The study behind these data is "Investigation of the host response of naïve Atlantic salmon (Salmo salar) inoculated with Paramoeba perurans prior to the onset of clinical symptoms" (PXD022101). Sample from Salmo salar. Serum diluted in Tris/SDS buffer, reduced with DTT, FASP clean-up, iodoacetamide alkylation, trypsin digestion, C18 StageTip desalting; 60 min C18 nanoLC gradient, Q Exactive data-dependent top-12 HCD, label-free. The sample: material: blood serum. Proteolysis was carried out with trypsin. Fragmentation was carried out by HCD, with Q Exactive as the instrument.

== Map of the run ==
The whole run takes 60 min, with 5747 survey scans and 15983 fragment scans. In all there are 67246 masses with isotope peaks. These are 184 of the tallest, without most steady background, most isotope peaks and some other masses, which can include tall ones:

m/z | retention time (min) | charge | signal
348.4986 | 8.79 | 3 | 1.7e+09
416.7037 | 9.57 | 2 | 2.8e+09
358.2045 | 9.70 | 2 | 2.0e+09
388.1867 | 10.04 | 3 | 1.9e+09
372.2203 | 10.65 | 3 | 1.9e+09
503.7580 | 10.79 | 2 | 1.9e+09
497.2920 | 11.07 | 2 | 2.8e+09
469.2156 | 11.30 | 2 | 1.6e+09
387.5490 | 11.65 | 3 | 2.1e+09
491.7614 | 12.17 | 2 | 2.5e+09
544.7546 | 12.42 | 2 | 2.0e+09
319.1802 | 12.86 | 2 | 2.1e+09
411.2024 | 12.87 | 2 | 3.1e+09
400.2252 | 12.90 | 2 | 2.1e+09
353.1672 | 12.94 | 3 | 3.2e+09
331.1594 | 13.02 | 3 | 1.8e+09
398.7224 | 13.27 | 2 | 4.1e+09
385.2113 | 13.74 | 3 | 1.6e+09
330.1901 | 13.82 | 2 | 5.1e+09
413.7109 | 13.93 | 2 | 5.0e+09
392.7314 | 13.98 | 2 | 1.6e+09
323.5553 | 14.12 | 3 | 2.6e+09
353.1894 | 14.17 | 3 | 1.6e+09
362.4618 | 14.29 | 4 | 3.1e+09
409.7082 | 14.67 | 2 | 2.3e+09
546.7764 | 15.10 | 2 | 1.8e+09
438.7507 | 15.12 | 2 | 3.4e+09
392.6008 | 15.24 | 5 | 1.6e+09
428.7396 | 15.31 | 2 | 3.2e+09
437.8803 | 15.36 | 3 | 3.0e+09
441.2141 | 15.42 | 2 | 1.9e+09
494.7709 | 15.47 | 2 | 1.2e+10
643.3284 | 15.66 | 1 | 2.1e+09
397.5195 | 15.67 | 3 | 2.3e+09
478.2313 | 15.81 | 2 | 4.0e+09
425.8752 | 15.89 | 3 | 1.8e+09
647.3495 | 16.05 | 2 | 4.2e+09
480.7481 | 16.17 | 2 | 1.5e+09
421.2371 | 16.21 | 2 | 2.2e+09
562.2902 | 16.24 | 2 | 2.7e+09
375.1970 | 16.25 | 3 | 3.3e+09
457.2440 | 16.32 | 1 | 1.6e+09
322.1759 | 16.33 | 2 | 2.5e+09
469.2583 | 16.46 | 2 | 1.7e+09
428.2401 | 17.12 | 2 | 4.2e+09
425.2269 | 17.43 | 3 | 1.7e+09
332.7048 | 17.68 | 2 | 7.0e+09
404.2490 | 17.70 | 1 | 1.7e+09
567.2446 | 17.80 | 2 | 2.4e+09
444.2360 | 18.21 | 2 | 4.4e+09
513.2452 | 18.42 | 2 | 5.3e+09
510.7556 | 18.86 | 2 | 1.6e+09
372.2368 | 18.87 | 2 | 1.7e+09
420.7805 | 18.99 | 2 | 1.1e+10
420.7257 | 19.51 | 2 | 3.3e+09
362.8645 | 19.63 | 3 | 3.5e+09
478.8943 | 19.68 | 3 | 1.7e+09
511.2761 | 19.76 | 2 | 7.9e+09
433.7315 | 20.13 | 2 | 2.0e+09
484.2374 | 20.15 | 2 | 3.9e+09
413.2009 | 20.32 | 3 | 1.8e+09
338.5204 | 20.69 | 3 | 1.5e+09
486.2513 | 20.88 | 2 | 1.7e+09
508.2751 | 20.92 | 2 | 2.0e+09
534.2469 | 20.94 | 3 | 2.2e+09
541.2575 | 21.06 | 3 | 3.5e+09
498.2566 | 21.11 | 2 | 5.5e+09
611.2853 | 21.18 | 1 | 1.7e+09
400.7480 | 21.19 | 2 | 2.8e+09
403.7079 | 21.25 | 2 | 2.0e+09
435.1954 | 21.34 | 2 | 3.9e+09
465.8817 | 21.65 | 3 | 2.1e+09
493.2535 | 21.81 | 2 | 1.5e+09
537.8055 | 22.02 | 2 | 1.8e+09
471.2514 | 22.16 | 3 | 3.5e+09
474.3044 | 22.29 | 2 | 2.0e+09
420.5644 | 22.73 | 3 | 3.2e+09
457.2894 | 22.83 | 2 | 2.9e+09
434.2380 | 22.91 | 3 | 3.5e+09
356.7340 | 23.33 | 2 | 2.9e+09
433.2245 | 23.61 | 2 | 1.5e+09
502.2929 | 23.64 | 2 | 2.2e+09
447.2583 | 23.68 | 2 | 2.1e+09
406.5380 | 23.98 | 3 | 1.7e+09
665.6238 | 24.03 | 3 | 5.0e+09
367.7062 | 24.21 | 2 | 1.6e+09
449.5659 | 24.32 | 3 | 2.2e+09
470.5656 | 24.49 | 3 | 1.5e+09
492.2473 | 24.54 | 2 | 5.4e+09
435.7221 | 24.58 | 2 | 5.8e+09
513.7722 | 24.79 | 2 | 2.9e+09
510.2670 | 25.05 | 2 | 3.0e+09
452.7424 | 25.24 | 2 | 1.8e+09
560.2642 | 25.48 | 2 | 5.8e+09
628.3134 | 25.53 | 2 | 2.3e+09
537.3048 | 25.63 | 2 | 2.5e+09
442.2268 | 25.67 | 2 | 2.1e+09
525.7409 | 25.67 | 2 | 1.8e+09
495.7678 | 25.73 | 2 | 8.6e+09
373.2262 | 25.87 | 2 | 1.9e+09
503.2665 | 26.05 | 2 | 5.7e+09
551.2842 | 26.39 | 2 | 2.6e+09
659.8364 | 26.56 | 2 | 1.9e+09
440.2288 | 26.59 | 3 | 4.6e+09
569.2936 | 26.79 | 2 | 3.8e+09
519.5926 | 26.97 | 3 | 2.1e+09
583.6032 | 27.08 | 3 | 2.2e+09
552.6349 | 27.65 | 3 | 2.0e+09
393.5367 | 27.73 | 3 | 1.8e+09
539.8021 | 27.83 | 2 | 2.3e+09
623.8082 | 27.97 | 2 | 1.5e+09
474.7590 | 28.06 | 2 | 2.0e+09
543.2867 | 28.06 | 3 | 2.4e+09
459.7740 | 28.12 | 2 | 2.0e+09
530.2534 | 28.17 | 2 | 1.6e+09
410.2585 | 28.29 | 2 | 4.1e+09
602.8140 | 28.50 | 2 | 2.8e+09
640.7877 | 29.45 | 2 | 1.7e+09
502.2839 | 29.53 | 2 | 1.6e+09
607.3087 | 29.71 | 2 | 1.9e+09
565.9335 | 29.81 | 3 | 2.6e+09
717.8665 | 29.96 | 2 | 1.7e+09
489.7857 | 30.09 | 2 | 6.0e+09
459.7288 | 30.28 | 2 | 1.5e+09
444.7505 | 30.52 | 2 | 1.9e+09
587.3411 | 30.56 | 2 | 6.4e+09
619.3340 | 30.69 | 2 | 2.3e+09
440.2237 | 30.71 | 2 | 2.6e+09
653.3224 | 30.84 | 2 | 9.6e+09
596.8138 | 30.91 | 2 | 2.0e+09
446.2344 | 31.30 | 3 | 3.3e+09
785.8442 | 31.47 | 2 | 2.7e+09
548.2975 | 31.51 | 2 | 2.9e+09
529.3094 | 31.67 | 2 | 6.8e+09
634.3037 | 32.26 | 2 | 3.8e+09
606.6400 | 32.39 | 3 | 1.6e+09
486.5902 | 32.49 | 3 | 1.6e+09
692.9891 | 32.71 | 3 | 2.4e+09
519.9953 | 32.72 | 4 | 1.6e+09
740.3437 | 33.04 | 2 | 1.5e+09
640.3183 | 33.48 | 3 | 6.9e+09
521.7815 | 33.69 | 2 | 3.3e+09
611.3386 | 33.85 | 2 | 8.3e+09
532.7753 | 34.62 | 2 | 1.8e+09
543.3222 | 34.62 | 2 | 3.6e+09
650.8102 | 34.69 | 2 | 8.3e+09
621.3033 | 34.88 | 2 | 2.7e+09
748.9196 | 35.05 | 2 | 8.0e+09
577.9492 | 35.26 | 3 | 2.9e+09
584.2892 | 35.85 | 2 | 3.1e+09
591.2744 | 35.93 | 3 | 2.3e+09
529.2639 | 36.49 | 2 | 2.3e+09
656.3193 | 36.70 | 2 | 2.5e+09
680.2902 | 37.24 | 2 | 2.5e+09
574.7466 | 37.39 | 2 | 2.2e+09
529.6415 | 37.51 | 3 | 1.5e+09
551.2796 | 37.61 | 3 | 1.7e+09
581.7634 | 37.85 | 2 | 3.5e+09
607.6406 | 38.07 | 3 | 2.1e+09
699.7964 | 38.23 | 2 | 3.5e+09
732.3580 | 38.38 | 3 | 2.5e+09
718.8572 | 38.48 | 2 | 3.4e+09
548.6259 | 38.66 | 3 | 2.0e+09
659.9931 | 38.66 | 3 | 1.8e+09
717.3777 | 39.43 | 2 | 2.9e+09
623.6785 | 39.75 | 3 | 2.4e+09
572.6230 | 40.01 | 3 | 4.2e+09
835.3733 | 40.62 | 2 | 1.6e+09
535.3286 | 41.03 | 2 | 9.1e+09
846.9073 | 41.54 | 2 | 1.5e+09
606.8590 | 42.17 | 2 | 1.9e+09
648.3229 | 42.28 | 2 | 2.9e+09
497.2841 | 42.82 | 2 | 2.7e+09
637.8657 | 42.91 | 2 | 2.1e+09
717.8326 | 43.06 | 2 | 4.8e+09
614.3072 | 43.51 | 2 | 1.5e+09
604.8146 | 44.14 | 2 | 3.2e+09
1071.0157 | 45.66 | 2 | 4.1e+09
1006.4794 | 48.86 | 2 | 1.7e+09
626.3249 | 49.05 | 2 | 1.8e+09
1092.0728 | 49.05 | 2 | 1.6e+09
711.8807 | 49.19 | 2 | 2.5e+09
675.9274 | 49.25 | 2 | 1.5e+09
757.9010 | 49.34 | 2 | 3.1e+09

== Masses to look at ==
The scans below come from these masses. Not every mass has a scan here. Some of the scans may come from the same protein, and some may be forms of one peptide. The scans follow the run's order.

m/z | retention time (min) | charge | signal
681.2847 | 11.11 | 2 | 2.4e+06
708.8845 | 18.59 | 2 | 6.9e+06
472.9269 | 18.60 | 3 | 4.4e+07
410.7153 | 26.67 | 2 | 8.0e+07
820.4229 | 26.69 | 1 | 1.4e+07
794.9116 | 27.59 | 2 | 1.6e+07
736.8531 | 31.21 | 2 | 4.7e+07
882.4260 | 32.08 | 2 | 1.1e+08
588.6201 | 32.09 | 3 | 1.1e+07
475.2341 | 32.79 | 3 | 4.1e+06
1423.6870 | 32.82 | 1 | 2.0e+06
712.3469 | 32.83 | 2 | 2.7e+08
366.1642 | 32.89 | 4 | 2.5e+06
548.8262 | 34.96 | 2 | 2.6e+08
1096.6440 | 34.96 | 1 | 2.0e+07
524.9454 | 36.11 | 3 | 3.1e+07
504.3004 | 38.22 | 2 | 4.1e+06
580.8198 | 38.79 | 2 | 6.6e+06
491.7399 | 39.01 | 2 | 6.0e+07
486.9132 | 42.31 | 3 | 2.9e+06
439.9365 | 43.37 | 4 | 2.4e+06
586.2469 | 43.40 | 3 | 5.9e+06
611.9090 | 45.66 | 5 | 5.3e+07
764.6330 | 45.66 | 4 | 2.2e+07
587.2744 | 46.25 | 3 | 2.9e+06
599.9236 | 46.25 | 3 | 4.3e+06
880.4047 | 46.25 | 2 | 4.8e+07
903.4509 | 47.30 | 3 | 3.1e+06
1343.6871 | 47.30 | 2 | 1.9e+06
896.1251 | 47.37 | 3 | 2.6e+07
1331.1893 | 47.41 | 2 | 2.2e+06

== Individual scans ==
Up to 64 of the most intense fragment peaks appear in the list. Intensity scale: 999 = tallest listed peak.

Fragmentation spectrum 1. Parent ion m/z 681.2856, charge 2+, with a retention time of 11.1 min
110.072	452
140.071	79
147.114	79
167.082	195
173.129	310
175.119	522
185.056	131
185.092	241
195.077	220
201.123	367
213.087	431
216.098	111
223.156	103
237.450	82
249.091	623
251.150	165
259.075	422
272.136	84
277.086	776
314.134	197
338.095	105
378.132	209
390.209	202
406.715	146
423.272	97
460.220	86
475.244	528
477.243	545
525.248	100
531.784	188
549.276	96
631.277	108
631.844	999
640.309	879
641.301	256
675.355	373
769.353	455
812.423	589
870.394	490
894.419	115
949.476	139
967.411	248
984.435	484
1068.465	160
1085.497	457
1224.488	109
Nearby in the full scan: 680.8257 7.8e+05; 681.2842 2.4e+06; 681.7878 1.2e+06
Putative peptide: M[Oxidation]ETNTEYSTNR
Match probability: 99%
Peak identities: 175.119 (y1 +R), 390.209 (y3 +TN), 477.243 (y4 +S), 640.309 (y5 +Y), 769.353 (y6 +E), 870.394 (y7 +T), 984.435 (y8 +N), 1085.497 (y9 +T), 277.086 (b2 +M[Oxidation]E), 378.132 (b3 +T), 272.136 (y2-NH3), 460.220 (y4-NH3), 967.411 (y8-NH3), 1068.465 (y9-NH3), 213.087 (b2-CH4SO), 259.075 (b2-H2O), 314.134 (b3-CH4SO), 249.091 (a2), 216.098 (internal TN)

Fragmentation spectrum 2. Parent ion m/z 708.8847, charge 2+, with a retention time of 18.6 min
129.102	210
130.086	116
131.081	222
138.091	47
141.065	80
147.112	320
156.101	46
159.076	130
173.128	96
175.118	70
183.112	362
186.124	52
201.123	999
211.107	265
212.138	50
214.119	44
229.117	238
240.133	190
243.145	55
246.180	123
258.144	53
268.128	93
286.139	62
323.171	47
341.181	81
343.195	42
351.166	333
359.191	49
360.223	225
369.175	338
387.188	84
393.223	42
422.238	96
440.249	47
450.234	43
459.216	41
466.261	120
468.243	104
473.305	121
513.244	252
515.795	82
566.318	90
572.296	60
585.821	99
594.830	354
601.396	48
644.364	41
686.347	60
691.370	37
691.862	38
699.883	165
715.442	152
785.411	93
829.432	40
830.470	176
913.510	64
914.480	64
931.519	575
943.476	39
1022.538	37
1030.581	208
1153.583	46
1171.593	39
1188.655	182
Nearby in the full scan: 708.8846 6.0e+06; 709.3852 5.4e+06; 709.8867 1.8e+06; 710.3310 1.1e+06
Putative peptide: EVGTVTDNKINVK
Match probability: 99%
Peak identities: 147.112 (y1 +K), 246.180 (y2 +V), 360.223 (y3 +N), 473.305 (y4 +I), 601.396 (y5 +K), 715.442 (y6 +N), 830.470 (y7 +D), 931.519 (y8 +T), 466.261 (y8 2+), 1030.581 (y9 +V), 515.795 (y9 2+), 566.318 (y10 2+ +T), 1188.655 (y11 +G), 594.830 (y11 2+), 644.364 (y12 2+ +V), 229.117 (b2 +EV), 286.139 (b3 +G), 387.188 (b4 +T), 1171.593 (b11), 129.102 (y1-H2O), 130.086 (y1-NH3), 343.195 (y3-NH3), 913.510 (y8-H2O), 914.480 (y8-NH3), 585.821 (y11-H2O 2+), 211.107 (b2-H2O), 268.128 (b3-H2O), 369.175 (b4-H2O), 468.243 (b5-H2O), 1153.583 (b11-H2O), 201.123 (a2), 258.144 (a3), 359.191 (a4), 699.883 (prec-H2O 2+), 131.081 (internal GT-CO), 141.065 (internal GT-H2O), 159.076 (internal GT), 186.124 (internal NV-CO), 214.119 (internal NV), 243.145 (internal NK), 459.216 (internal TDNK)

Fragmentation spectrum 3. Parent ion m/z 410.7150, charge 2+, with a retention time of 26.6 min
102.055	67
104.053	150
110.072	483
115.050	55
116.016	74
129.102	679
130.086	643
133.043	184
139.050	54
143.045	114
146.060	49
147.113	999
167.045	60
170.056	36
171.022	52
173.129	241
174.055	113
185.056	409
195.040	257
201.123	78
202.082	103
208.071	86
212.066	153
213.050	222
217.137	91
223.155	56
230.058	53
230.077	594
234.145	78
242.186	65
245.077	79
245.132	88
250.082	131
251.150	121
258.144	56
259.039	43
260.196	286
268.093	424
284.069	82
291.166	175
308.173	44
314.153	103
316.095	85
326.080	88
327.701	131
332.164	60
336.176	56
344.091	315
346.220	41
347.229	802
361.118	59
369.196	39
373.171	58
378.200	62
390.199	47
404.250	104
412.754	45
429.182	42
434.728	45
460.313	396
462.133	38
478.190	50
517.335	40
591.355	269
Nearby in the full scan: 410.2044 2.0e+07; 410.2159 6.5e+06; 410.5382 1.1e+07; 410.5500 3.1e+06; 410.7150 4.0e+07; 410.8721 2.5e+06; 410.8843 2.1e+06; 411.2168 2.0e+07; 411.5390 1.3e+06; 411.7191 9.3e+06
Putative peptide: DNMLSLK
Match probability: 98%
Peak identities: 147.113 (y1 +K), 260.196 (y2 +L), 347.229 (y3 +S), 460.313 (y4 +L), 591.355 (y5 +M), 230.077 (b2 +DN), 361.118 (b3 +M), 129.102 (y1-H2O), 130.086 (y1-NH3), 242.186 (y2-H2O), 212.066 (b2-H2O), 213.050 (b2-NH3), 344.091 (b3-NH3), 202.082 (a2), 173.129 (internal LS-CO), 201.123 (internal LS), 217.137 (internal ML-CO), 245.132 (internal ML), 314.153 (internal MLS-H2O), 332.164 (internal MLS), 104.053 (imm M)

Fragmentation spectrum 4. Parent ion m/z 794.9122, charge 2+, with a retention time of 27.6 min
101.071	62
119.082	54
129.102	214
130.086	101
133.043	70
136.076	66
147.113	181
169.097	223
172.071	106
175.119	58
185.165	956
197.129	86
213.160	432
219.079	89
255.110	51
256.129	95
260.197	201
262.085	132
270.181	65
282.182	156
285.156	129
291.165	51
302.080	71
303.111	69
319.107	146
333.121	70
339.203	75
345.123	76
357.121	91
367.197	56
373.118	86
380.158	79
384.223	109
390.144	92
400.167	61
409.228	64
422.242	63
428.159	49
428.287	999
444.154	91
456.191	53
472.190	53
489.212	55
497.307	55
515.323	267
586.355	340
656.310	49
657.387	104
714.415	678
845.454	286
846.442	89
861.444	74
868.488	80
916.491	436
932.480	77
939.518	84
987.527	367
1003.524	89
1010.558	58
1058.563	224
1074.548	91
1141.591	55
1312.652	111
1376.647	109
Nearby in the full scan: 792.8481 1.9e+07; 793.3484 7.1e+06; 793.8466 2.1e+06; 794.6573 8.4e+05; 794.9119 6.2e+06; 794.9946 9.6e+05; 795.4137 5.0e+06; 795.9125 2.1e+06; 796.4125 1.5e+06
Putative peptide: VIGNM[Oxidation]AAAMGAASPALK
Match probability: 99%
Peak identities: 147.113 (y1 +K), 260.197 (y2 +L), 428.287 (y4 +PA), 515.323 (y5 +S), 586.355 (y6 +A), 657.387 (y7 +A), 714.415 (y8 +G), 845.454 (y9 +M), 916.491 (y10 +A), 987.527 (y11 +A), 1058.563 (y12 +A), 213.160 (b2 +VI), 270.181 (b3 +G), 384.223 (b4 +N), 129.102 (y1-H2O), 130.086 (y1-NH3), 497.307 (y5-H2O), 367.197 (b4-NH3), 656.310 (b7-NH3), 185.165 (a2), 169.097 (internal PA), 172.071 (internal GN), 219.079 (internal M[Oxidation]A), 256.129 (internal ASP), 262.085 (internal NM[Oxidation]), 282.182 (internal PAL), 285.156 (internal IGN), 319.107 (internal GNM[Oxidation]), 333.121 (internal NM[Oxidation]A), 390.144 (internal GNM[Oxidation]A)

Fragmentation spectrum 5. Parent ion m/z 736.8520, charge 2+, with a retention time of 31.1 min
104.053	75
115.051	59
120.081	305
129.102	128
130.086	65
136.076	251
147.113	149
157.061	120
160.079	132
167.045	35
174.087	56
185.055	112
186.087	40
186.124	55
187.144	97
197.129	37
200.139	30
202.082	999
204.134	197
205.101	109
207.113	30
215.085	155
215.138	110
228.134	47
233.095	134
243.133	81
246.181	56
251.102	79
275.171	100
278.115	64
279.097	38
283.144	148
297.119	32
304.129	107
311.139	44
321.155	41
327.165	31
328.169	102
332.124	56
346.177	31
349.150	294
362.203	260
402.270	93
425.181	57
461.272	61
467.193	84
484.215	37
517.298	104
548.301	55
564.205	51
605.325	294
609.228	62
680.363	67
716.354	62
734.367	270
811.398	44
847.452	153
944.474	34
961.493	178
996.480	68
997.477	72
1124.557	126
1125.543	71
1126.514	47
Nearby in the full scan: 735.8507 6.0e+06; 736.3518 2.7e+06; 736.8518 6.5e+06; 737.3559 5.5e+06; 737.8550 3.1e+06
Putative peptide: SNFYNLEGSVSAGK
Match probability: 99%
Peak identities: 147.113 (y1 +K), 204.134 (y2 +G), 275.171 (y3 +A), 362.203 (y4 +S), 461.272 (y5 +V), 548.301 (y6 +S), 605.325 (y7 +G), 734.367 (y8 +E), 847.452 (y9 +L), 961.493 (y10 +N), 1124.557 (y11 +Y), 202.082 (b2 +SN), 349.150 (b3 +F), 129.102 (y1-H2O), 130.086 (y1-NH3), 186.124 (y2-H2O), 716.354 (y8-H2O), 944.474 (y10-NH3), 185.055 (b2-NH3), 332.124 (b3-NH3), 609.228 (b5-NH3), 174.087 (a2), 321.155 (a3), 200.139 (internal NL-CO), 215.138 (internal LE-CO), 228.134 (internal NL), 243.133 (internal LE), 278.115 (internal YN), 283.144 (internal FY-CO), 311.139 (internal FY), 425.181 (internal NFY), 120.081 (imm F), 136.076 (imm Y)

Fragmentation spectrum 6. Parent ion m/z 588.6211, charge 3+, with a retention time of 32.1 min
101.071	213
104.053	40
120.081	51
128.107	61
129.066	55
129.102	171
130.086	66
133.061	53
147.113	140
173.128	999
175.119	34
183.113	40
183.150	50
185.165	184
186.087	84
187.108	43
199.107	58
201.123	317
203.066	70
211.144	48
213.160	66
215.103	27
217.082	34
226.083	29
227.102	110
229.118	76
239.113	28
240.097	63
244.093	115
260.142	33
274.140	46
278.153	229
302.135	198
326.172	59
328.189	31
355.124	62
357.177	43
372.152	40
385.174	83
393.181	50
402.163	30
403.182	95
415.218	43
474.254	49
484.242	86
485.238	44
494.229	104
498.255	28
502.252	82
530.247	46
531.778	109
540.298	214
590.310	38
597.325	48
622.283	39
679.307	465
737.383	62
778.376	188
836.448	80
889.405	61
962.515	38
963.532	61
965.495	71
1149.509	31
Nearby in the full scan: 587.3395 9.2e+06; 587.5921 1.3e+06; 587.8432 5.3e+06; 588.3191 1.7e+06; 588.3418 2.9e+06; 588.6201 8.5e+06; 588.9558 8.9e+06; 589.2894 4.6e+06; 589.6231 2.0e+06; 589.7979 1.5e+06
Putative peptide: TVSDVLDQQVGQTDMK
Match probability: 99%
Peak identities: 147.113 (y1 +K), 278.153 (y2 +M), 393.181 (y3 +D), 494.229 (y4 +T), 622.283 (y5 +Q), 679.307 (y6 +G), 778.376 (y7 +V), 201.123 (b2 +TV), 403.182 (b4 +SD), 502.252 (b5 +V), 129.102 (y1-H2O), 130.086 (y1-NH3), 260.142 (y2-H2O), 889.405 (y8-NH3), 183.113 (b2-H2O), 385.174 (b4-H2O), 484.242 (b5-H2O), 597.325 (b6-H2O), 173.128 (a2), 474.254 (a5), 185.165 (internal VL-CO), 186.087 (internal GQ), 187.108 (internal VS), 203.066 (internal SD), 213.160 (internal VL), 215.103 (internal DV), 217.082 (internal TD), 229.118 (internal LD), 244.093 (internal DQ), 302.135 (internal VSD), 328.189 (internal DVL), 357.177 (internal LDQ), 372.152 (internal DQQ), 402.163 (internal GQTD), 415.218 (internal SDVL), 485.238 (internal LDQQ), 101.071 (imm Q), 104.053 (imm M)

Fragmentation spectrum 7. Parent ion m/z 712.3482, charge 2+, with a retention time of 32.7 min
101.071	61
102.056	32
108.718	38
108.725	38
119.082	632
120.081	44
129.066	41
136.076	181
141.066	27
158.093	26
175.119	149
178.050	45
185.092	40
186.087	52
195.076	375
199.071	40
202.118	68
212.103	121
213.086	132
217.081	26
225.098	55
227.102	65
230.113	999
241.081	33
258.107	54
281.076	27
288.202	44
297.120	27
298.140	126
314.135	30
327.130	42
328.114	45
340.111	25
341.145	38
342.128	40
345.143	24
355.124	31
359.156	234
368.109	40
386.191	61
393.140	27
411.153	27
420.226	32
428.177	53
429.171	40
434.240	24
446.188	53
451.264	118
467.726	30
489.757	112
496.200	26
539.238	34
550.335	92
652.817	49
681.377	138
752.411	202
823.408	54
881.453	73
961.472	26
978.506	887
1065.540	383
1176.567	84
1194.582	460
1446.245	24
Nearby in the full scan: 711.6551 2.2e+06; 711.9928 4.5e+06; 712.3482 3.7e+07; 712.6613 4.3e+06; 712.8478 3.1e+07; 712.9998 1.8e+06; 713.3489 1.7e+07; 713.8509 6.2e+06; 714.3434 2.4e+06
Putative peptide: TQESPEAMVYLR
Match probability: 99%
Peak identities: 175.119 (y1 +R), 288.202 (y2 +L), 451.264 (y3 +Y), 550.335 (y4 +V), 681.377 (y5 +M), 752.411 (y6 +A), 881.453 (y7 +E), 978.506 (y8 +P), 489.757 (y8 2+), 1065.540 (y9 +S), 1194.582 (y10 +E), 230.113 (b2 +TQ), 359.156 (b3 +E), 446.188 (b4 +S), 158.093 (y1-NH3), 434.240 (y3-NH3), 961.472 (y8-NH3), 1176.567 (y10-H2O), 652.817 (y11-H2O 2+), 212.103 (b2-H2O), 213.086 (b2-NH3), 341.145 (b3-H2O), 342.128 (b3-NH3), 428.177 (b4-H2O), 202.118 (a2), 185.092 (internal SP), 199.071 (internal ES-H2O), 217.081 (internal ES), 227.102 (internal PE), 258.107 (internal QE), 298.140 (internal PEA), 314.135 (internal ESP), 327.130 (internal QES-H2O), 345.143 (internal QES), 101.071 (imm Q), 102.056 (imm E), 136.076 (imm Y)

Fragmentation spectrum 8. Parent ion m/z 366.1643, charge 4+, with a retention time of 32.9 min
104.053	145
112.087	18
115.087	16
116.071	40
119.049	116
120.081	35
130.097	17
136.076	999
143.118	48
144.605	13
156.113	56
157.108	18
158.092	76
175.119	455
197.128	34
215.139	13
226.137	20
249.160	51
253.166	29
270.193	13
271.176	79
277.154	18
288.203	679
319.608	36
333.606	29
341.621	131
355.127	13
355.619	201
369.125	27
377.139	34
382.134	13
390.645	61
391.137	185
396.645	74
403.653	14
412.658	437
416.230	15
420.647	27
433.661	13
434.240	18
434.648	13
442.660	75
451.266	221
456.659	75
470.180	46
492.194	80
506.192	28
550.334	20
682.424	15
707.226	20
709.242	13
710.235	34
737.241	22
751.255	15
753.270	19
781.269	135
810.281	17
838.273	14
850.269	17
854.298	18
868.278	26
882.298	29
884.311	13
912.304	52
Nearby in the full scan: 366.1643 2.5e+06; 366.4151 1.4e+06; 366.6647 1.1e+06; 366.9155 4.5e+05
Relative to scan 7, the neutral mass is about 37.95 Da heavier. The peaks in common include scan 7's y1, y2, y3 and y4.
Putative peptide: TQESPEAMVYLR and a calcium ion in place of two protons (+37.947 Da), position not fixed by the fragments
Match probability: 90%
Peak identities: 175.119 (y1 +R), 288.203 (y2 +L), 144.605 (y2 2+), 451.266 (y3 +Y), 226.137 (y3 2+), 550.334 (y4 +V), 710.235 (b6), 781.269 (b7 +A), 912.304 (b8 +M), 157.108 (y1-H2O), 158.092 (y1-NH3), 270.193 (y2-H2O), 271.176 (y2-NH3), 434.240 (y3-NH3), 753.270 (a7), 884.311 (a8), 249.160 (internal YL-CO), 277.154 (internal YL), 104.053 (imm M), 112.087 (imm R-NH3), 136.076 (imm Y)

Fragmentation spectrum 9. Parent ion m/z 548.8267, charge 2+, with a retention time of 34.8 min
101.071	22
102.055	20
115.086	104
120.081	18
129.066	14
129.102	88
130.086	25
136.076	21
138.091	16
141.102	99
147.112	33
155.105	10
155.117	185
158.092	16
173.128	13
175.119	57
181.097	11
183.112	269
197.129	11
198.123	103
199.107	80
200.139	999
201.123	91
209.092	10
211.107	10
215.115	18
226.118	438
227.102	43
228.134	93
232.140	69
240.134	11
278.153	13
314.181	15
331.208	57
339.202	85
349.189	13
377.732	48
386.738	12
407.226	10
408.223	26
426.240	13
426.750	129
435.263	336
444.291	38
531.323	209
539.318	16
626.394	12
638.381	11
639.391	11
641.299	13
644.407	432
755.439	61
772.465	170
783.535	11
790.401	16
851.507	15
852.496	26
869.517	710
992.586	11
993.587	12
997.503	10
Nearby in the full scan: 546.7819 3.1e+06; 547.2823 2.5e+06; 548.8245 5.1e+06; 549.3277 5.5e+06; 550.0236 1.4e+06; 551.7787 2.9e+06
Putative peptide: NIPQLSLVGR
Match probability: 99%
Peak identities: 175.119 (y1 +R), 232.140 (y2 +G), 331.208 (y3 +V), 444.291 (y4 +L), 531.323 (y5 +S), 644.407 (y6 +L), 772.465 (y7 +Q), 386.738 (y7 2+), 869.517 (y8 +P), 435.263 (y8 2+), 228.134 (b2 +NI), 158.092 (y1-NH3), 215.115 (y2-NH3), 314.181 (y3-NH3), 626.394 (y6-H2O), 755.439 (y7-NH3), 377.732 (y7-H2O 2+), 851.507 (y8-H2O), 852.496 (y8-NH3), 426.750 (y8-NH3 2+), 211.107 (b2-NH3), 200.139 (a2), 173.128 (internal LS-CO), 183.112 (internal LS-H2O), 198.123 (internal PQ-CO), 201.123 (internal LS), 226.118 (internal PQ), 339.202 (internal IPQ), 539.318 (internal PQLSL), 638.381 (internal PQLSLV), 101.071 (imm Q)

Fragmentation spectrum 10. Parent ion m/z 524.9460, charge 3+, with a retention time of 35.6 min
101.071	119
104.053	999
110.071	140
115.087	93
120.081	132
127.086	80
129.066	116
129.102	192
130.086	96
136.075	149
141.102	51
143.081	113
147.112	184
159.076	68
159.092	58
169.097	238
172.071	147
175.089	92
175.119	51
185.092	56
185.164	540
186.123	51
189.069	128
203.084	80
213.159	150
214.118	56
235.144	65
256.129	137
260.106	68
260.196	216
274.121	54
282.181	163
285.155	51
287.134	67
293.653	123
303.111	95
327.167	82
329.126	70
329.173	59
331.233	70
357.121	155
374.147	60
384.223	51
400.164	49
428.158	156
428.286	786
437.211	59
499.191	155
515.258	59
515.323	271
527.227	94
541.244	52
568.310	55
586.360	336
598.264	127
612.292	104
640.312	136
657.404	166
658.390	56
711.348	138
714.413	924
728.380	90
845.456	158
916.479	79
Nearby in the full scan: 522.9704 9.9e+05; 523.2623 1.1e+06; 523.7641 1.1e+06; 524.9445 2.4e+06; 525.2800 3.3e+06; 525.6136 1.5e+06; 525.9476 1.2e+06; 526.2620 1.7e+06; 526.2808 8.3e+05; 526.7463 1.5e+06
Relative to scan 4, the neutral mass is about 15.99 Da lighter. The peaks in common include that scan's y1, y2, y4, y5, y6, y8, y9 and y10.
Putative peptide: VIGNMAAAMGAASPALK
Match probability: 99%
Peak identities: 147.112 (y1 +K), 260.196 (y2 +L), 331.233 (y3 +A), 428.286 (y4 +P), 515.323 (y5 +S), 586.360 (y6 +A), 657.404 (y7 +A), 714.413 (y8 +G), 845.456 (y9 +M), 916.479 (y10 +A), 213.159 (b2 +VI), 384.223 (b4 +GN), 515.258 (b5 +M), 728.380 (b8 +AAA), 129.102 (y1-H2O), 130.086 (y1-NH3), 640.312 (b7-NH3), 711.348 (b8-NH3), 185.164 (a2), 101.071 (internal GA-CO), 115.087 (internal AA-CO), 129.066 (internal GA), 141.102 (internal PA-CO), 143.081 (internal AA), 159.076 (internal AS), 169.097 (internal PA), 172.071 (internal GN), 175.089 (internal MA-CO), 185.092 (internal SP), 189.069 (internal MG), 203.084 (internal MA), 214.118 (internal AAA), 256.129 (internal ASP), 260.106 (internal AMG), 274.121 (internal MAA), 282.181 (internal PAL), 285.155 (internal IGN), 287.134 (internal GAAS), 303.111 (internal GNM), 327.167 (internal AASP), 374.147 (internal GNMA), 104.053 (imm M)

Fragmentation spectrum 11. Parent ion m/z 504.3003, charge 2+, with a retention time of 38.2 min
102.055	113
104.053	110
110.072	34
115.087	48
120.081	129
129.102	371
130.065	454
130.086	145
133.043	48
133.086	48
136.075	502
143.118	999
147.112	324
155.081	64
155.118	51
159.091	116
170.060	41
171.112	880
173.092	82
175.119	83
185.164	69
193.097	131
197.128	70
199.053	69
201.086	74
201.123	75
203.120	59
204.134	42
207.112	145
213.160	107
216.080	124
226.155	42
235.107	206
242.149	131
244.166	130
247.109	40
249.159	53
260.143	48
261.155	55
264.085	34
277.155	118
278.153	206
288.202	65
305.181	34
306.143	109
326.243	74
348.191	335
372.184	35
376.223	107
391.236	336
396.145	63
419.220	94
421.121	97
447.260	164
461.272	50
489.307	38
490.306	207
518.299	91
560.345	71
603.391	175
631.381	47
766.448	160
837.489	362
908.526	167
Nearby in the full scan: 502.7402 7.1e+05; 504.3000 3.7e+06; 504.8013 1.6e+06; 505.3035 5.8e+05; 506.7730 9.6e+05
Putative peptide: VAAYLVLMK
Match probability: 99%
Peak identities: 147.112 (y1 +K), 278.153 (y2 +M), 391.236 (y3 +L), 490.306 (y4 +V), 603.391 (y5 +L), 766.448 (y6 +Y), 837.489 (y7 +A), 908.526 (y8 +A), 171.112 (b2 +VA), 242.149 (b3 +A), 518.299 (b5 +YL), 129.102 (y1-H2O), 130.086 (y1-NH3), 260.143 (y2-H2O), 143.118 (a2), 185.164 (internal LV-CO), 207.112 (internal AY-CO), 213.160 (internal LV), 235.107 (internal AY), 249.159 (internal YL-CO), 277.155 (internal YL), 306.143 (internal AAY), 326.243 (internal LVL), 348.191 (internal AYL), 376.223 (internal YLV), 447.260 (internal AYLV), 489.307 (internal YLVL), 104.053 (imm M), 136.075 (imm Y)

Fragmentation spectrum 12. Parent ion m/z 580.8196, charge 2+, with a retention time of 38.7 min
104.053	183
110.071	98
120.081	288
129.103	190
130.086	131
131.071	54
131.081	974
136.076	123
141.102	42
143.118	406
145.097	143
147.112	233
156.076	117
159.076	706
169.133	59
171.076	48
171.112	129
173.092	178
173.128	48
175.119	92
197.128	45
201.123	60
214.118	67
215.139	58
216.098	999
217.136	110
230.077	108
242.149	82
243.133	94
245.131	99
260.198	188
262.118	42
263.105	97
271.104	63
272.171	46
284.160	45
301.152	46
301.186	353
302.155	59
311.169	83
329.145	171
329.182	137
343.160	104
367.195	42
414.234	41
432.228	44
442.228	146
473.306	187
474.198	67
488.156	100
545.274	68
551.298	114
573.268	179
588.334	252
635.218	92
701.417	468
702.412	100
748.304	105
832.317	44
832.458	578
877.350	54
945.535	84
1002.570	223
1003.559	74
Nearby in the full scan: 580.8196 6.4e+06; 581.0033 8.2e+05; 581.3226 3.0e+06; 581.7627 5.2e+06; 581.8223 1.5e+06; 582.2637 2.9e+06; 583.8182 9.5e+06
Putative peptide: SAGLMIDNVLK
Match probability: 99%
Peak identities: 147.112 (y1 +K), 260.198 (y2 +L), 473.306 (y4 +NV), 588.334 (y5 +D), 701.417 (y6 +I), 832.458 (y7 +M), 945.535 (y8 +L), 1002.570 (y9 +G), 159.076 (b2 +SA), 216.098 (b3 +G), 329.182 (b4 +L), 129.103 (y1-H2O), 130.086 (y1-NH3), 311.169 (b4-H2O), 131.081 (a2), 301.186 (a4), 143.118 (internal GL-CO), 171.112 (internal GL), 214.118 (internal NV), 217.136 (internal LM-CO), 230.077 (internal DN), 242.149 (internal AGL), 245.131 (internal LM), 302.155 (internal GLM), 329.145 (internal DNV), 343.160 (internal IDN), 442.228 (internal IDNV), 474.198 (internal MIDN), 104.053 (imm M)

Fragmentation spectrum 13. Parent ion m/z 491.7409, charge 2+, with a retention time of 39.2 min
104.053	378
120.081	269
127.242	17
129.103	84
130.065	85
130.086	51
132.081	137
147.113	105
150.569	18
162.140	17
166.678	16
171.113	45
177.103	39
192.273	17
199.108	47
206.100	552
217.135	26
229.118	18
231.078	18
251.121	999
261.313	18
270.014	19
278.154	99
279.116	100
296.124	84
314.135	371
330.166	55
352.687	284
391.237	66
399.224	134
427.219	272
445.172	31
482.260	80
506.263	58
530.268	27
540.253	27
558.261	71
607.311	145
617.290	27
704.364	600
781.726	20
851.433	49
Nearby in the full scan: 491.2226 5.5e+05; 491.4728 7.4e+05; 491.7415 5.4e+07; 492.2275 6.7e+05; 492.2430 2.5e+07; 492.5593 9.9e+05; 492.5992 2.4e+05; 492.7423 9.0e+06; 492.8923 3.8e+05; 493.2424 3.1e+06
Putative peptide: MFPTDLMK
Match probability: 99%
Peak identities: 147.113 (y1 +K), 278.154 (y2 +M), 391.237 (y3 +L), 506.263 (y4 +D), 607.311 (y5 +T), 704.364 (y6 +P), 352.687 (y6 2+), 851.433 (y7 +F), 279.116 (b2 +MF), 129.103 (y1-H2O), 130.086 (y1-NH3), 251.121 (a2), 171.113 (internal PT-CO), 199.108 (internal PT), 229.118 (internal DL), 296.124 (internal PTD-H2O), 314.135 (internal PTD), 330.166 (internal TDL), 427.219 (internal PTDL), 558.261 (internal PTDLM), 104.053 (imm M), 120.081 (imm F)

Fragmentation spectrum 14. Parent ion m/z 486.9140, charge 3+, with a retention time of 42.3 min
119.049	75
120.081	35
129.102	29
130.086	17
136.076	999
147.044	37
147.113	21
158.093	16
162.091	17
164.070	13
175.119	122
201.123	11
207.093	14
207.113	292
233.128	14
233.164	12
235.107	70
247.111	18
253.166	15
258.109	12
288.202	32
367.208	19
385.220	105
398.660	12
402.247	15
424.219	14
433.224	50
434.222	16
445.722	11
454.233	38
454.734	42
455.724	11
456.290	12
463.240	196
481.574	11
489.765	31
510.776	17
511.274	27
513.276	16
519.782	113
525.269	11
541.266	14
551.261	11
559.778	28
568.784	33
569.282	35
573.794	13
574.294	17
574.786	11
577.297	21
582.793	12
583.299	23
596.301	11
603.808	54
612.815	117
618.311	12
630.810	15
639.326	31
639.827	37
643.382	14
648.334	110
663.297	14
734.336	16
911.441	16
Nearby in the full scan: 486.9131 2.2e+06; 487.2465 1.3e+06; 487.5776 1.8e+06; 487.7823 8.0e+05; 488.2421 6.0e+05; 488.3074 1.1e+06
Putative peptide: none found

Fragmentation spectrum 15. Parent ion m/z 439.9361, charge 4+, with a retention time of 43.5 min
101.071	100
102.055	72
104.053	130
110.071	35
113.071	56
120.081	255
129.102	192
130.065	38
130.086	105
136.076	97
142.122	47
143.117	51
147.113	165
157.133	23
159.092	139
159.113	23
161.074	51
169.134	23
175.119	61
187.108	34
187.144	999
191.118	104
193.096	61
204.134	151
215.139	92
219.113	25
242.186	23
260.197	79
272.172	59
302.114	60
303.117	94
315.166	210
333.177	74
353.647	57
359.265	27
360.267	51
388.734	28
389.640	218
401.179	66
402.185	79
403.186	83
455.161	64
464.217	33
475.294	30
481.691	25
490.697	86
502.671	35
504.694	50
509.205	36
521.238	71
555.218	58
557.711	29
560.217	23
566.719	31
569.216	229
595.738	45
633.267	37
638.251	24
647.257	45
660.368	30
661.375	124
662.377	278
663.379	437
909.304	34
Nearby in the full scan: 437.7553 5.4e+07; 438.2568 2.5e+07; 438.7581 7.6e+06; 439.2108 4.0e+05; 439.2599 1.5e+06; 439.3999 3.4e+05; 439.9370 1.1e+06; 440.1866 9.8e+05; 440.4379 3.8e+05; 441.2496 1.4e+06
Putative peptide: AFGYSVDMVEVGMEGK + a calcium ion in place of two protons (+37.947 Da) (site open)
Match probability: 90%
Peak identities: 147.113 (y1 +K), 204.134 (y2 +G), 333.177 (y3 +E), 464.217 (y4 +M), 521.238 (y5 +G), 566.719 (y10 2+), 219.113 (b2 +AF), 909.304 (b8), 129.102 (y1-H2O), 130.086 (y1-NH3), 187.108 (y2-NH3), 315.166 (y3-H2O), 557.711 (y10-H2O 2+), 191.118 (a2), 102.055 (imm E), 104.053 (imm M), 120.081 (imm F), 136.076 (imm Y)

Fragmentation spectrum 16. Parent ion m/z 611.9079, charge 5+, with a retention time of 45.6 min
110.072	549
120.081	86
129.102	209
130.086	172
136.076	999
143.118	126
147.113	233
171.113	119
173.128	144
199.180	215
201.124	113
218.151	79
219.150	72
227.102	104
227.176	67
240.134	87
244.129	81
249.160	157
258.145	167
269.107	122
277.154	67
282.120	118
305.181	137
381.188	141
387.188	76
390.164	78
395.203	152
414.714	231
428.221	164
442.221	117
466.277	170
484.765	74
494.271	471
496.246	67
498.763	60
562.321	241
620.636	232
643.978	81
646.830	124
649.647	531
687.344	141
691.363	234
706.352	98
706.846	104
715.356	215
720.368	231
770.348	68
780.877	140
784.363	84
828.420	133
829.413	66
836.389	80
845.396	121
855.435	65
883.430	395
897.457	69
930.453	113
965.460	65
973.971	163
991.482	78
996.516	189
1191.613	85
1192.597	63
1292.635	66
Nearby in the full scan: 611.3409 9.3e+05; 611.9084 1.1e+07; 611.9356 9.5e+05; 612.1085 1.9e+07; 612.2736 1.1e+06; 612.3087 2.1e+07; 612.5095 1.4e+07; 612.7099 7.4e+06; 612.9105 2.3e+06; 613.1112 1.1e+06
Putative peptide: VGSHIPEYLLSGLEMHTSLYHESGLSAK
Match probability: 99%
Peak identities: 147.113 (y1 +K), 218.151 (y2 +A), 305.181 (y3 +S), 562.321 (y6 +SGL), 691.363 (y7 +E), 828.420 (y8 +H), 414.714 (y8 2+), 991.482 (y9 +Y), 496.246 (y9 2+), 1191.613 (y11 +SL), 1292.635 (y12 +T), 646.830 (y12 2+), 715.356 (y13 2+ +H), 780.877 (y14 2+ +M), 845.396 (y15 2+ +E), 930.453 (y17 2+ +GL), 620.636 (y17 3+), 973.971 (y18 2+ +S), 649.647 (y18 3+), 687.344 (y19 3+ +L), 244.129 (b3 +VGS), 381.188 (b4 +H), 494.271 (b5 +I), 720.368 (b7 +PE), 883.430 (b8 +Y), 442.221 (b8 2+), 996.516 (b9 +L), 498.763 (b9 2+), 130.086 (y1-NH3), 201.124 (y2-NH3), 706.352 (y13-H2O 2+), 706.846 (y13-NH3 2+), 836.389 (y15-H2O 2+), 965.460 (y18-NH3 2+), 129.102 (a2), 466.277 (a5), 855.435 (a8), 143.118 (internal GL-CO), 171.113 (internal GL), 199.180 (internal LL-CO), 227.102 (internal PE), 227.176 (internal LL), 240.134 (internal LSG-H2O), 249.160 (internal YL-CO), 258.145 (internal LSG), 269.107 (internal MH), 277.154 (internal YL), 282.120 (internal GSH), 387.188 (internal SGLE), 390.164 (internal PEY), 395.203 (internal GSHI), 110.072 (imm H), 136.076 (imm Y)

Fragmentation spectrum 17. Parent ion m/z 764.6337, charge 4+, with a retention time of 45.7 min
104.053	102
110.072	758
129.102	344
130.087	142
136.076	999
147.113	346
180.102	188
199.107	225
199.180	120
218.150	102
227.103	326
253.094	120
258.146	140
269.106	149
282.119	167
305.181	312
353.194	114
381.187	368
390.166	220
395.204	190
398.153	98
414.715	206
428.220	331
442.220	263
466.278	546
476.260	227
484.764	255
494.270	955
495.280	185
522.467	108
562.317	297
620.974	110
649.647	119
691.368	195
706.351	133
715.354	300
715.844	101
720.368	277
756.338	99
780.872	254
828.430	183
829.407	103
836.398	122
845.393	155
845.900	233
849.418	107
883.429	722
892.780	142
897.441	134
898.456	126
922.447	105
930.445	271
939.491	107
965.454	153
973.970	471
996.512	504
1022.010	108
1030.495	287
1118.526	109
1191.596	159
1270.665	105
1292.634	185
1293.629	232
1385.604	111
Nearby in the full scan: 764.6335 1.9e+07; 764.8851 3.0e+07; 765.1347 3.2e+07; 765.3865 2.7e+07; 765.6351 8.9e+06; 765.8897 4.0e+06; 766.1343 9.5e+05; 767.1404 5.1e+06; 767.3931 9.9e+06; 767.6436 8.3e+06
Same neutral mass as scan 16, in a different charge state and at about the same time. The peaks in common include that scan's y11, y12, y13 2+, y14 2+, y15 2+, y17 2+, y18 2+ and y18 3+.
Putative peptide: VGSHIPEYLLSGLEMHTSLYHESGLSAK
Match probability: 99%
Peak identities: 147.113 (y1 +K), 218.150 (y2 +A), 305.181 (y3 +S), 562.317 (y6 +SGL), 691.368 (y7 +E), 828.430 (y8 +H), 414.715 (y8 2+), 1191.596 (y11 +SLY), 1292.634 (y12 +T), 715.354 (y13 2+ +H), 780.872 (y14 2+ +M), 845.393 (y15 2+ +E), 930.445 (y17 2+ +GL), 973.970 (y18 2+ +S), 649.647 (y18 3+), 1030.495 (y19 2+ +L), 381.187 (b4), 494.270 (b5 +I), 720.368 (b7 +PE), 883.429 (b8 +Y), 442.220 (b8 2+), 996.512 (b9 +L), 130.087 (y1-NH3), 706.351 (y13-H2O 2+), 836.398 (y15-H2O 2+), 965.454 (y18-NH3 2+), 1022.010 (y19-NH3 2+), 476.260 (b5-H2O), 129.102 (a2), 353.194 (a4), 466.278 (a5), 199.107 (internal PE-CO), 227.103 (internal PE), 258.146 (internal LSG), 269.106 (internal MH), 282.119 (internal GSH), 390.166 (internal PEY), 395.204 (internal GSHI), 104.053 (imm M), 110.072 (imm H), 136.076 (imm Y), 845.900 (y15 2+ M+1), 1293.629 (y12 M+1)

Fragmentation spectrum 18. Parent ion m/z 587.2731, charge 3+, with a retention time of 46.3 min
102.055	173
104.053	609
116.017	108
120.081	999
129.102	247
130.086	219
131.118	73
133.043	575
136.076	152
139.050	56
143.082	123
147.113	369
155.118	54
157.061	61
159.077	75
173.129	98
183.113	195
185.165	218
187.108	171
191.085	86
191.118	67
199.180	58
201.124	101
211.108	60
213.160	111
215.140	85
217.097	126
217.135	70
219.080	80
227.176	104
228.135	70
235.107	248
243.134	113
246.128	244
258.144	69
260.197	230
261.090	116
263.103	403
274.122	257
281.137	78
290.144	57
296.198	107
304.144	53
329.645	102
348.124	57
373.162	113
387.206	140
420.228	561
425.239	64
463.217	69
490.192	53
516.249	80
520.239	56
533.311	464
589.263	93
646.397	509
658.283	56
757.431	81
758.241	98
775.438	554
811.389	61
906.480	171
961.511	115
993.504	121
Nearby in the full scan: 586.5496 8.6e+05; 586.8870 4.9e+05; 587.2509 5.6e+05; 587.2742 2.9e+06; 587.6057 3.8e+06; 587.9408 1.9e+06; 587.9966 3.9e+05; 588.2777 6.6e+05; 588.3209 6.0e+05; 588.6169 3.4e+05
Putative peptide: FDVTGSC[Carbamidomethyl]SMELLC[Carbamidomethyl]IK
Match probability: 99%
Peak identities: 147.113 (y1 +K), 260.197 (y2 +I), 420.228 (y3 +C[Carbamidomethyl]), 533.311 (y4 +L), 646.397 (y5 +L), 775.438 (y6 +E), 906.480 (y7 +M), 993.504 (y8 +S), 263.103 (b2 +FD), 463.217 (b4 +VT), 520.239 (b5 +G), 129.102 (y1-H2O), 130.086 (y1-NH3), 757.431 (y6-H2O), 589.263 (b6-H2O), 235.107 (a2), 159.077 (internal TG), 173.129 (internal VT-CO), 183.113 (internal VT-H2O), 191.085 (internal SM-CO), 199.180 (internal LL-CO), 201.124 (internal VT), 215.140 (internal EL-CO), 219.080 (internal SM), 227.176 (internal LL), 243.134 (internal EL), 246.128 (internal LC[Carbamidomethyl]-CO), 258.144 (internal VTG), 261.090 (internal ME), 274.122 (internal LC[Carbamidomethyl]), 348.124 (internal SME), 387.206 (internal LLC[Carbamidomethyl]), 516.249 (internal ELLC[Carbamidomethyl]), 102.055 (imm E), 104.053 (imm M), 120.081 (imm F), 133.043 (imm C(cam))

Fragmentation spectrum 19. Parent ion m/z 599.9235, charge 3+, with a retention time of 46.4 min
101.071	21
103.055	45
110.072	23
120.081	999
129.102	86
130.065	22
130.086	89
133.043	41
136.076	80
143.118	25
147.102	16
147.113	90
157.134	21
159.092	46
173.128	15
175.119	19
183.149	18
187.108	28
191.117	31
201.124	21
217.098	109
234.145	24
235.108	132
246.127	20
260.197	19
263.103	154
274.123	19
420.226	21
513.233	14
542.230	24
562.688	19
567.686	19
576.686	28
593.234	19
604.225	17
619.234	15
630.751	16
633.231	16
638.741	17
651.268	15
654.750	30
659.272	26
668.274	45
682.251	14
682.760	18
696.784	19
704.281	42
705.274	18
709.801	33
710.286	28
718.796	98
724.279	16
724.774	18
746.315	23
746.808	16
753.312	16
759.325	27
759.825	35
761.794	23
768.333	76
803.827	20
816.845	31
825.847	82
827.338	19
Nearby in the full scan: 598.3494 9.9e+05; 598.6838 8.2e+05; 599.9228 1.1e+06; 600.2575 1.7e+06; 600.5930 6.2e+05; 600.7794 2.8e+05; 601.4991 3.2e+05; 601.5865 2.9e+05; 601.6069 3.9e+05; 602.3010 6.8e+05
Compared with scan 18, this peptide measures about 37.95 Da heavier. Shared peaks include that scan's b2, y1, y2 and y3.
Putative peptide: FDVTGSC[Carbamidomethyl]SMELLC[Carbamidomethyl]IK + a potassium ion in place of a proton (+37.956 Da) (site open)
Match probability: 90%
Peak identities: 147.113 (y1 +K), 260.197 (y2 +I), 420.226 (y3 +C[Carbamidomethyl]), 668.274 (y11 2+), 718.796 (y12 2+ +T), 768.333 (y13 2+ +V), 825.847 (y14 2+ +D), 263.103 (b2 +FD), 129.102 (y1-H2O), 130.086 (y1-NH3), 630.751 (y10-H2O 2+), 659.272 (y11-H2O 2+), 709.801 (y12-H2O 2+), 710.286 (y12-NH3 2+), 759.325 (y13-H2O 2+), 759.825 (y13-NH3 2+), 816.845 (y14-H2O 2+), 235.108 (a2), 173.128 (internal VT-CO), 201.124 (internal VT), 246.127 (internal LC[Carbamidomethyl]-CO), 274.123 (internal LC[Carbamidomethyl]), 120.081 (imm F), 133.043 (imm C(cam))

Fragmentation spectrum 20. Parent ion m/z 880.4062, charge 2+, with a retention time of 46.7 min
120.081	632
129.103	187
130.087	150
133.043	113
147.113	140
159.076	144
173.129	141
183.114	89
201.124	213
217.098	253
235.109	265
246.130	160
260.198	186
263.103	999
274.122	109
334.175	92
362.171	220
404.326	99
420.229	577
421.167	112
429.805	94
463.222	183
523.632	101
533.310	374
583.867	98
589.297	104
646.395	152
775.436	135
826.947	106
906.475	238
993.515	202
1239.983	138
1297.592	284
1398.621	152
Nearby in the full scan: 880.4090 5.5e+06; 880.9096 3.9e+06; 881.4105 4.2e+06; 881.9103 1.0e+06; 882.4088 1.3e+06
The same neutral mass as scan 18, at another charge and at about the same time. Shared peaks include scan 18's y1, y2, y3, y4, y5, y6, y7 and y8.
Putative peptide: FDVTGSC[Carbamidomethyl]SMELLC[Carbamidomethyl]IK
Match probability: 99%
Peak identities: 147.113 (y1 +K), 260.198 (y2 +I), 420.229 (y3 +C[Carbamidomethyl]), 533.310 (y4 +L), 646.395 (y5 +L), 775.436 (y6 +E), 906.475 (y7 +M), 993.515 (y8 +S), 1297.592 (y11 +GSC[Carbamidomethyl]), 1398.621 (y12 +T), 263.103 (b2 +FD), 362.171 (b3 +V), 463.222 (b4 +T), 129.103 (y1-H2O), 130.087 (y1-NH3), 235.109 (a2), 334.175 (a3), 159.076 (internal TG), 173.129 (internal VT-CO), 183.114 (internal VT-H2O), 201.124 (internal VT), 274.122 (internal LC[Carbamidomethyl]), 120.081 (imm F), 133.043 (imm C(cam))

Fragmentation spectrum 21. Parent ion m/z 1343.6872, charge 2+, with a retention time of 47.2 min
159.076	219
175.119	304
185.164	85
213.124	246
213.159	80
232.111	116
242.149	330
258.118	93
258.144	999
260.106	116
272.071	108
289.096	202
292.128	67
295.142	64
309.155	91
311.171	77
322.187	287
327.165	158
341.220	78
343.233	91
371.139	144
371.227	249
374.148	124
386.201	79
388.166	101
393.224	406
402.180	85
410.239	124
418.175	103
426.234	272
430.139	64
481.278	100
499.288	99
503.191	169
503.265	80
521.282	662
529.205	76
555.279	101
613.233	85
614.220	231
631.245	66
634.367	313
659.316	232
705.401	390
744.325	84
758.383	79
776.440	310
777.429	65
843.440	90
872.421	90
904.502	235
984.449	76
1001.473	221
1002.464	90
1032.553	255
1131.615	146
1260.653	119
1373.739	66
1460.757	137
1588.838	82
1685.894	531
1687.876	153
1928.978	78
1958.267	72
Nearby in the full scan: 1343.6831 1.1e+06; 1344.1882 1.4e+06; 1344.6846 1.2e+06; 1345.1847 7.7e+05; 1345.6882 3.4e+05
Putative peptide: SAVIQC[Carbamidomethyl]VNEPGASLEVQQAAIQAFR
Match probability: 99%
Peak identities: 175.119 (y1 +R), 322.187 (y2 +F), 393.224 (y3 +A), 521.282 (y4 +Q), 634.367 (y5 +I), 705.401 (y6 +A), 776.440 (y7 +A), 904.502 (y8 +Q), 1032.553 (y9 +Q), 1131.615 (y10 +V), 1260.653 (y11 +E), 1373.739 (y12 +L), 1588.838 (y15 +GAS), 1685.894 (y16 +P), 843.440 (y16 2+), 1928.978 (y18 +NE), 159.076 (b2 +SA), 258.144 (b3 +V), 371.227 (b4 +I), 499.288 (b5 +Q), 659.316 (b6 +C[Carbamidomethyl]), 758.383 (b7 +V), 872.421 (b8 +N), 1001.473 (b9 +E), 481.278 (b5-H2O), 984.449 (b9-NH3), 343.233 (a4), 185.164 (internal VI-CO), 213.159 (internal VI), 232.111 (internal C[Carbamidomethyl]V-CO), 242.149 (internal IQ), 260.106 (internal C[Carbamidomethyl]V), 289.096 (internal QC[Carbamidomethyl]), 341.220 (internal VIQ), 374.148 (internal C[Carbamidomethyl]VN), 388.166 (internal QC[Carbamidomethyl]V), 402.180 (internal IQC[Carbamidomethyl]), 426.234 (internal PGASL), 503.191 (internal C[Carbamidomethyl]VNE), 555.279 (internal PGASLE)

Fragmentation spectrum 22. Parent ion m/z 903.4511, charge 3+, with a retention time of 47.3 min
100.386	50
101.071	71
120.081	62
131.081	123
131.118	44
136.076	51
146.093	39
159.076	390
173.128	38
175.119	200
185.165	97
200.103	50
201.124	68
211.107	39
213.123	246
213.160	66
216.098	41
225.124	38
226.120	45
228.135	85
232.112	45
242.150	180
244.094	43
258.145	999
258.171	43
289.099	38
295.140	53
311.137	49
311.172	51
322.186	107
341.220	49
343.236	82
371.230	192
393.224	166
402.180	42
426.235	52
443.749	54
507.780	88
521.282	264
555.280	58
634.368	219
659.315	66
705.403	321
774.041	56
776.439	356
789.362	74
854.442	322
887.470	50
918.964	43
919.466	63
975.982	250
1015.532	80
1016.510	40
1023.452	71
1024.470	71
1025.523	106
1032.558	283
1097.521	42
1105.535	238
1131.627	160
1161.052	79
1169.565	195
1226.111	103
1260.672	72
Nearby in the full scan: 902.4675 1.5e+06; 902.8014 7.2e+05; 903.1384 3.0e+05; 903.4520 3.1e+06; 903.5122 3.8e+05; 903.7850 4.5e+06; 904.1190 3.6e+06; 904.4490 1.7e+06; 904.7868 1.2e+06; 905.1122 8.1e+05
Relative to scan 21, this peptide measures about 21.97 Da heavier. The peaks in common include that scan's y3, y4, y5, y6, y7, y9, y10 and y11. Moved by the same mass: that scan's b9 to 1023.452.
Putative peptide: SAVIQC[Carbamidomethyl]VNEPGASLEVQQAAIQAFR, carrying a sodium ion in place of a proton (+21.982 Da) at an undetermined site
Match probability: 90%
Peak identities: 175.119 (y1 +R), 322.186 (y2 +F), 393.224 (y3 +A), 521.282 (y4 +Q), 634.368 (y5 +I), 705.403 (y6 +A), 776.439 (y7 +A), 1032.558 (y9 +QQ), 1131.627 (y10 +V), 1260.672 (y11 +E), 918.964 (y17 2+), 975.982 (y18 2+ +N), 1025.523 (y19 2+ +V), 1105.535 (y20 2+ +C[Carbamidomethyl]), 1169.565 (y21 2+ +Q), 1226.111 (y22 2+ +I), 159.076 (b2 +SA), 258.145 (b3 +V), 371.230 (b4 +I), 659.315 (b6 +QC[Carbamidomethyl]), 1023.452 (b9 +VNE[Cation:Na]), 887.470 (y8-NH3), 1015.532 (y9-NH3), 1016.510 (y19-H2O 2+), 1161.052 (y21-NH3 2+), 131.081 (a2), 343.236 (a4), 173.128 (internal SL-CO), 185.165 (internal VI-CO), 200.103 (internal QA), 201.124 (internal SL), 213.160 (internal VI), 216.098 (internal GAS), 226.120 (internal PGA), 228.135 (internal VQ), 242.150 (internal IQ), 289.099 (internal QC[Carbamidomethyl]), 341.220 (internal VIQ), 402.180 (internal IQC[Carbamidomethyl]), 426.235 (internal PGASL), 555.280 (internal PGASLE), 101.071 (imm Q), 120.081 (imm F), 919.466 (y17 2+ M+1)

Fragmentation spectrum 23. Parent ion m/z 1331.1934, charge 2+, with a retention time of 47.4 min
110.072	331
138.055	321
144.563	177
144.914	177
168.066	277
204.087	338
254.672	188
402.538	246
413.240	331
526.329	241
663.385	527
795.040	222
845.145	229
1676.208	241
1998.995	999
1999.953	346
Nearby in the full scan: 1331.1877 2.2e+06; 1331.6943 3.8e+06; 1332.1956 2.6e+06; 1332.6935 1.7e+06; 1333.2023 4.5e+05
Putative peptide: LAVELHPTGEVTEYTATIGYEIVR
Match probability: 60%
Peak identities: 1998.995 (y18), 413.240 (b4), 526.329 (b5 +L), 663.385 (b6 +H), 110.072 (imm H)

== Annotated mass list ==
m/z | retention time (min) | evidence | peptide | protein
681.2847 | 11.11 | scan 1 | M[Oxidation]ETNTEYSTNR | apobb.1
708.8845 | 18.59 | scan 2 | EVGTVTDNKINVK | apobb.1
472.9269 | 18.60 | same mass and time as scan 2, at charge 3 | EVGTVTDNKINVK | apobb.1
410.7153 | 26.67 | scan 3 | DNMLSLK | apobb.1
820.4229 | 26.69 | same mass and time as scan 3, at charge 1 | DNMLSLK | apobb.1
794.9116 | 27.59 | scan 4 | VIGNM[Oxidation]AAAMGAASPALK | apobb.1
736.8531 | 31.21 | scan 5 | SNFYNLEGSVSAGK | apobb.1
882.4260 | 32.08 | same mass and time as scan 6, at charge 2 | TVSDVLDQQVGQTDMK | apobb.1
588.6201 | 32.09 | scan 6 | TVSDVLDQQVGQTDMK | apobb.1
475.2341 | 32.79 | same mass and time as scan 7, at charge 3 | TQESPEAMVYLR | apobb.1
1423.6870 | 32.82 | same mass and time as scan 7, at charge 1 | TQESPEAMVYLR | apobb.1
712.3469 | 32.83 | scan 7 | TQESPEAMVYLR | apobb.1
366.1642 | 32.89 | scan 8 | TQESPEAMVYLR and a calcium ion in place of two protons (+37.947 Da), position not fixed by the fragments | apobb.1
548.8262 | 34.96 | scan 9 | NIPQLSLVGR | apobb.1
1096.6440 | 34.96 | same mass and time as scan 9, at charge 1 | NIPQLSLVGR | apobb.1
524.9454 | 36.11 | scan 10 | VIGNMAAAMGAASPALK | apobb.1
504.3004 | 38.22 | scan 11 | VAAYLVLMK | apobb.1
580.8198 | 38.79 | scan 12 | SAGLMIDNVLK | apobb.1
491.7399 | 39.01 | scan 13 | MFPTDLMK | apobb.1
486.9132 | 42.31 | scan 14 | not assigned | -
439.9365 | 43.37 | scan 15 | AFGYSVDMVEVGMEGK and a calcium ion in place of two protons (+37.947 Da), position not fixed by the fragments | apobb.1
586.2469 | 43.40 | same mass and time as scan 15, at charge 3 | AFGYSVDMVEVGMEGK, carrying a calcium ion in place of two protons (+37.947 Da) at an undetermined site | apobb.1
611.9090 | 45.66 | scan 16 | VGSHIPEYLLSGLEMHTSLYHESGLSAK | apobb.1
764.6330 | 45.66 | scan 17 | VGSHIPEYLLSGLEMHTSLYHESGLSAK | apobb.1
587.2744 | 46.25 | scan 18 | FDVTGSC[Carbamidomethyl]SMELLC[Carbamidomethyl]IK | apobb.1
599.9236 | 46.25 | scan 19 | FDVTGSC[Carbamidomethyl]SMELLC[Carbamidomethyl]IK, carrying a potassium ion in place of a proton (+37.956 Da) at an undetermined site | apobb.1
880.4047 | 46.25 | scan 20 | FDVTGSC[Carbamidomethyl]SMELLC[Carbamidomethyl]IK | apobb.1
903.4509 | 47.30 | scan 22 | SAVIQC[Carbamidomethyl]VNEPGASLEVQQAAIQAFR + a sodium ion in place of a proton (+21.982 Da) (site open) | apobb.1
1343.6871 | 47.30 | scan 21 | SAVIQC[Carbamidomethyl]VNEPGASLEVQQAAIQAFR | apobb.1
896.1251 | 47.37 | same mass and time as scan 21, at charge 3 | SAVIQC[Carbamidomethyl]VNEPGASLEVQQAAIQAFR | apobb.1
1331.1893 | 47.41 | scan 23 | LAVELHPTGEVTEYTATIGYEIVR (uncertain) | apobb.1, if the peptide is right

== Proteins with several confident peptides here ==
- Scans 1, 2, 3, 4, 5, 6, 7, 8, 9, 10, 11, 12, 13, 15, 16, 17, 18, 19, 20, 21 and 22: 15 peptides of Apolipoprotein B-100 isoform X1 (apobb.1, A0A1S3M8X5). These scans cover residues 476-517, 544-552, 651-666, 742-753, 773-791, 861-888, 1077-1086, 1175-1190, 1320-1333, 1345-1359, 1395-1407, 1530-1536 and 1563-1573 of its 3630 residues. Scan 23 may belong here too.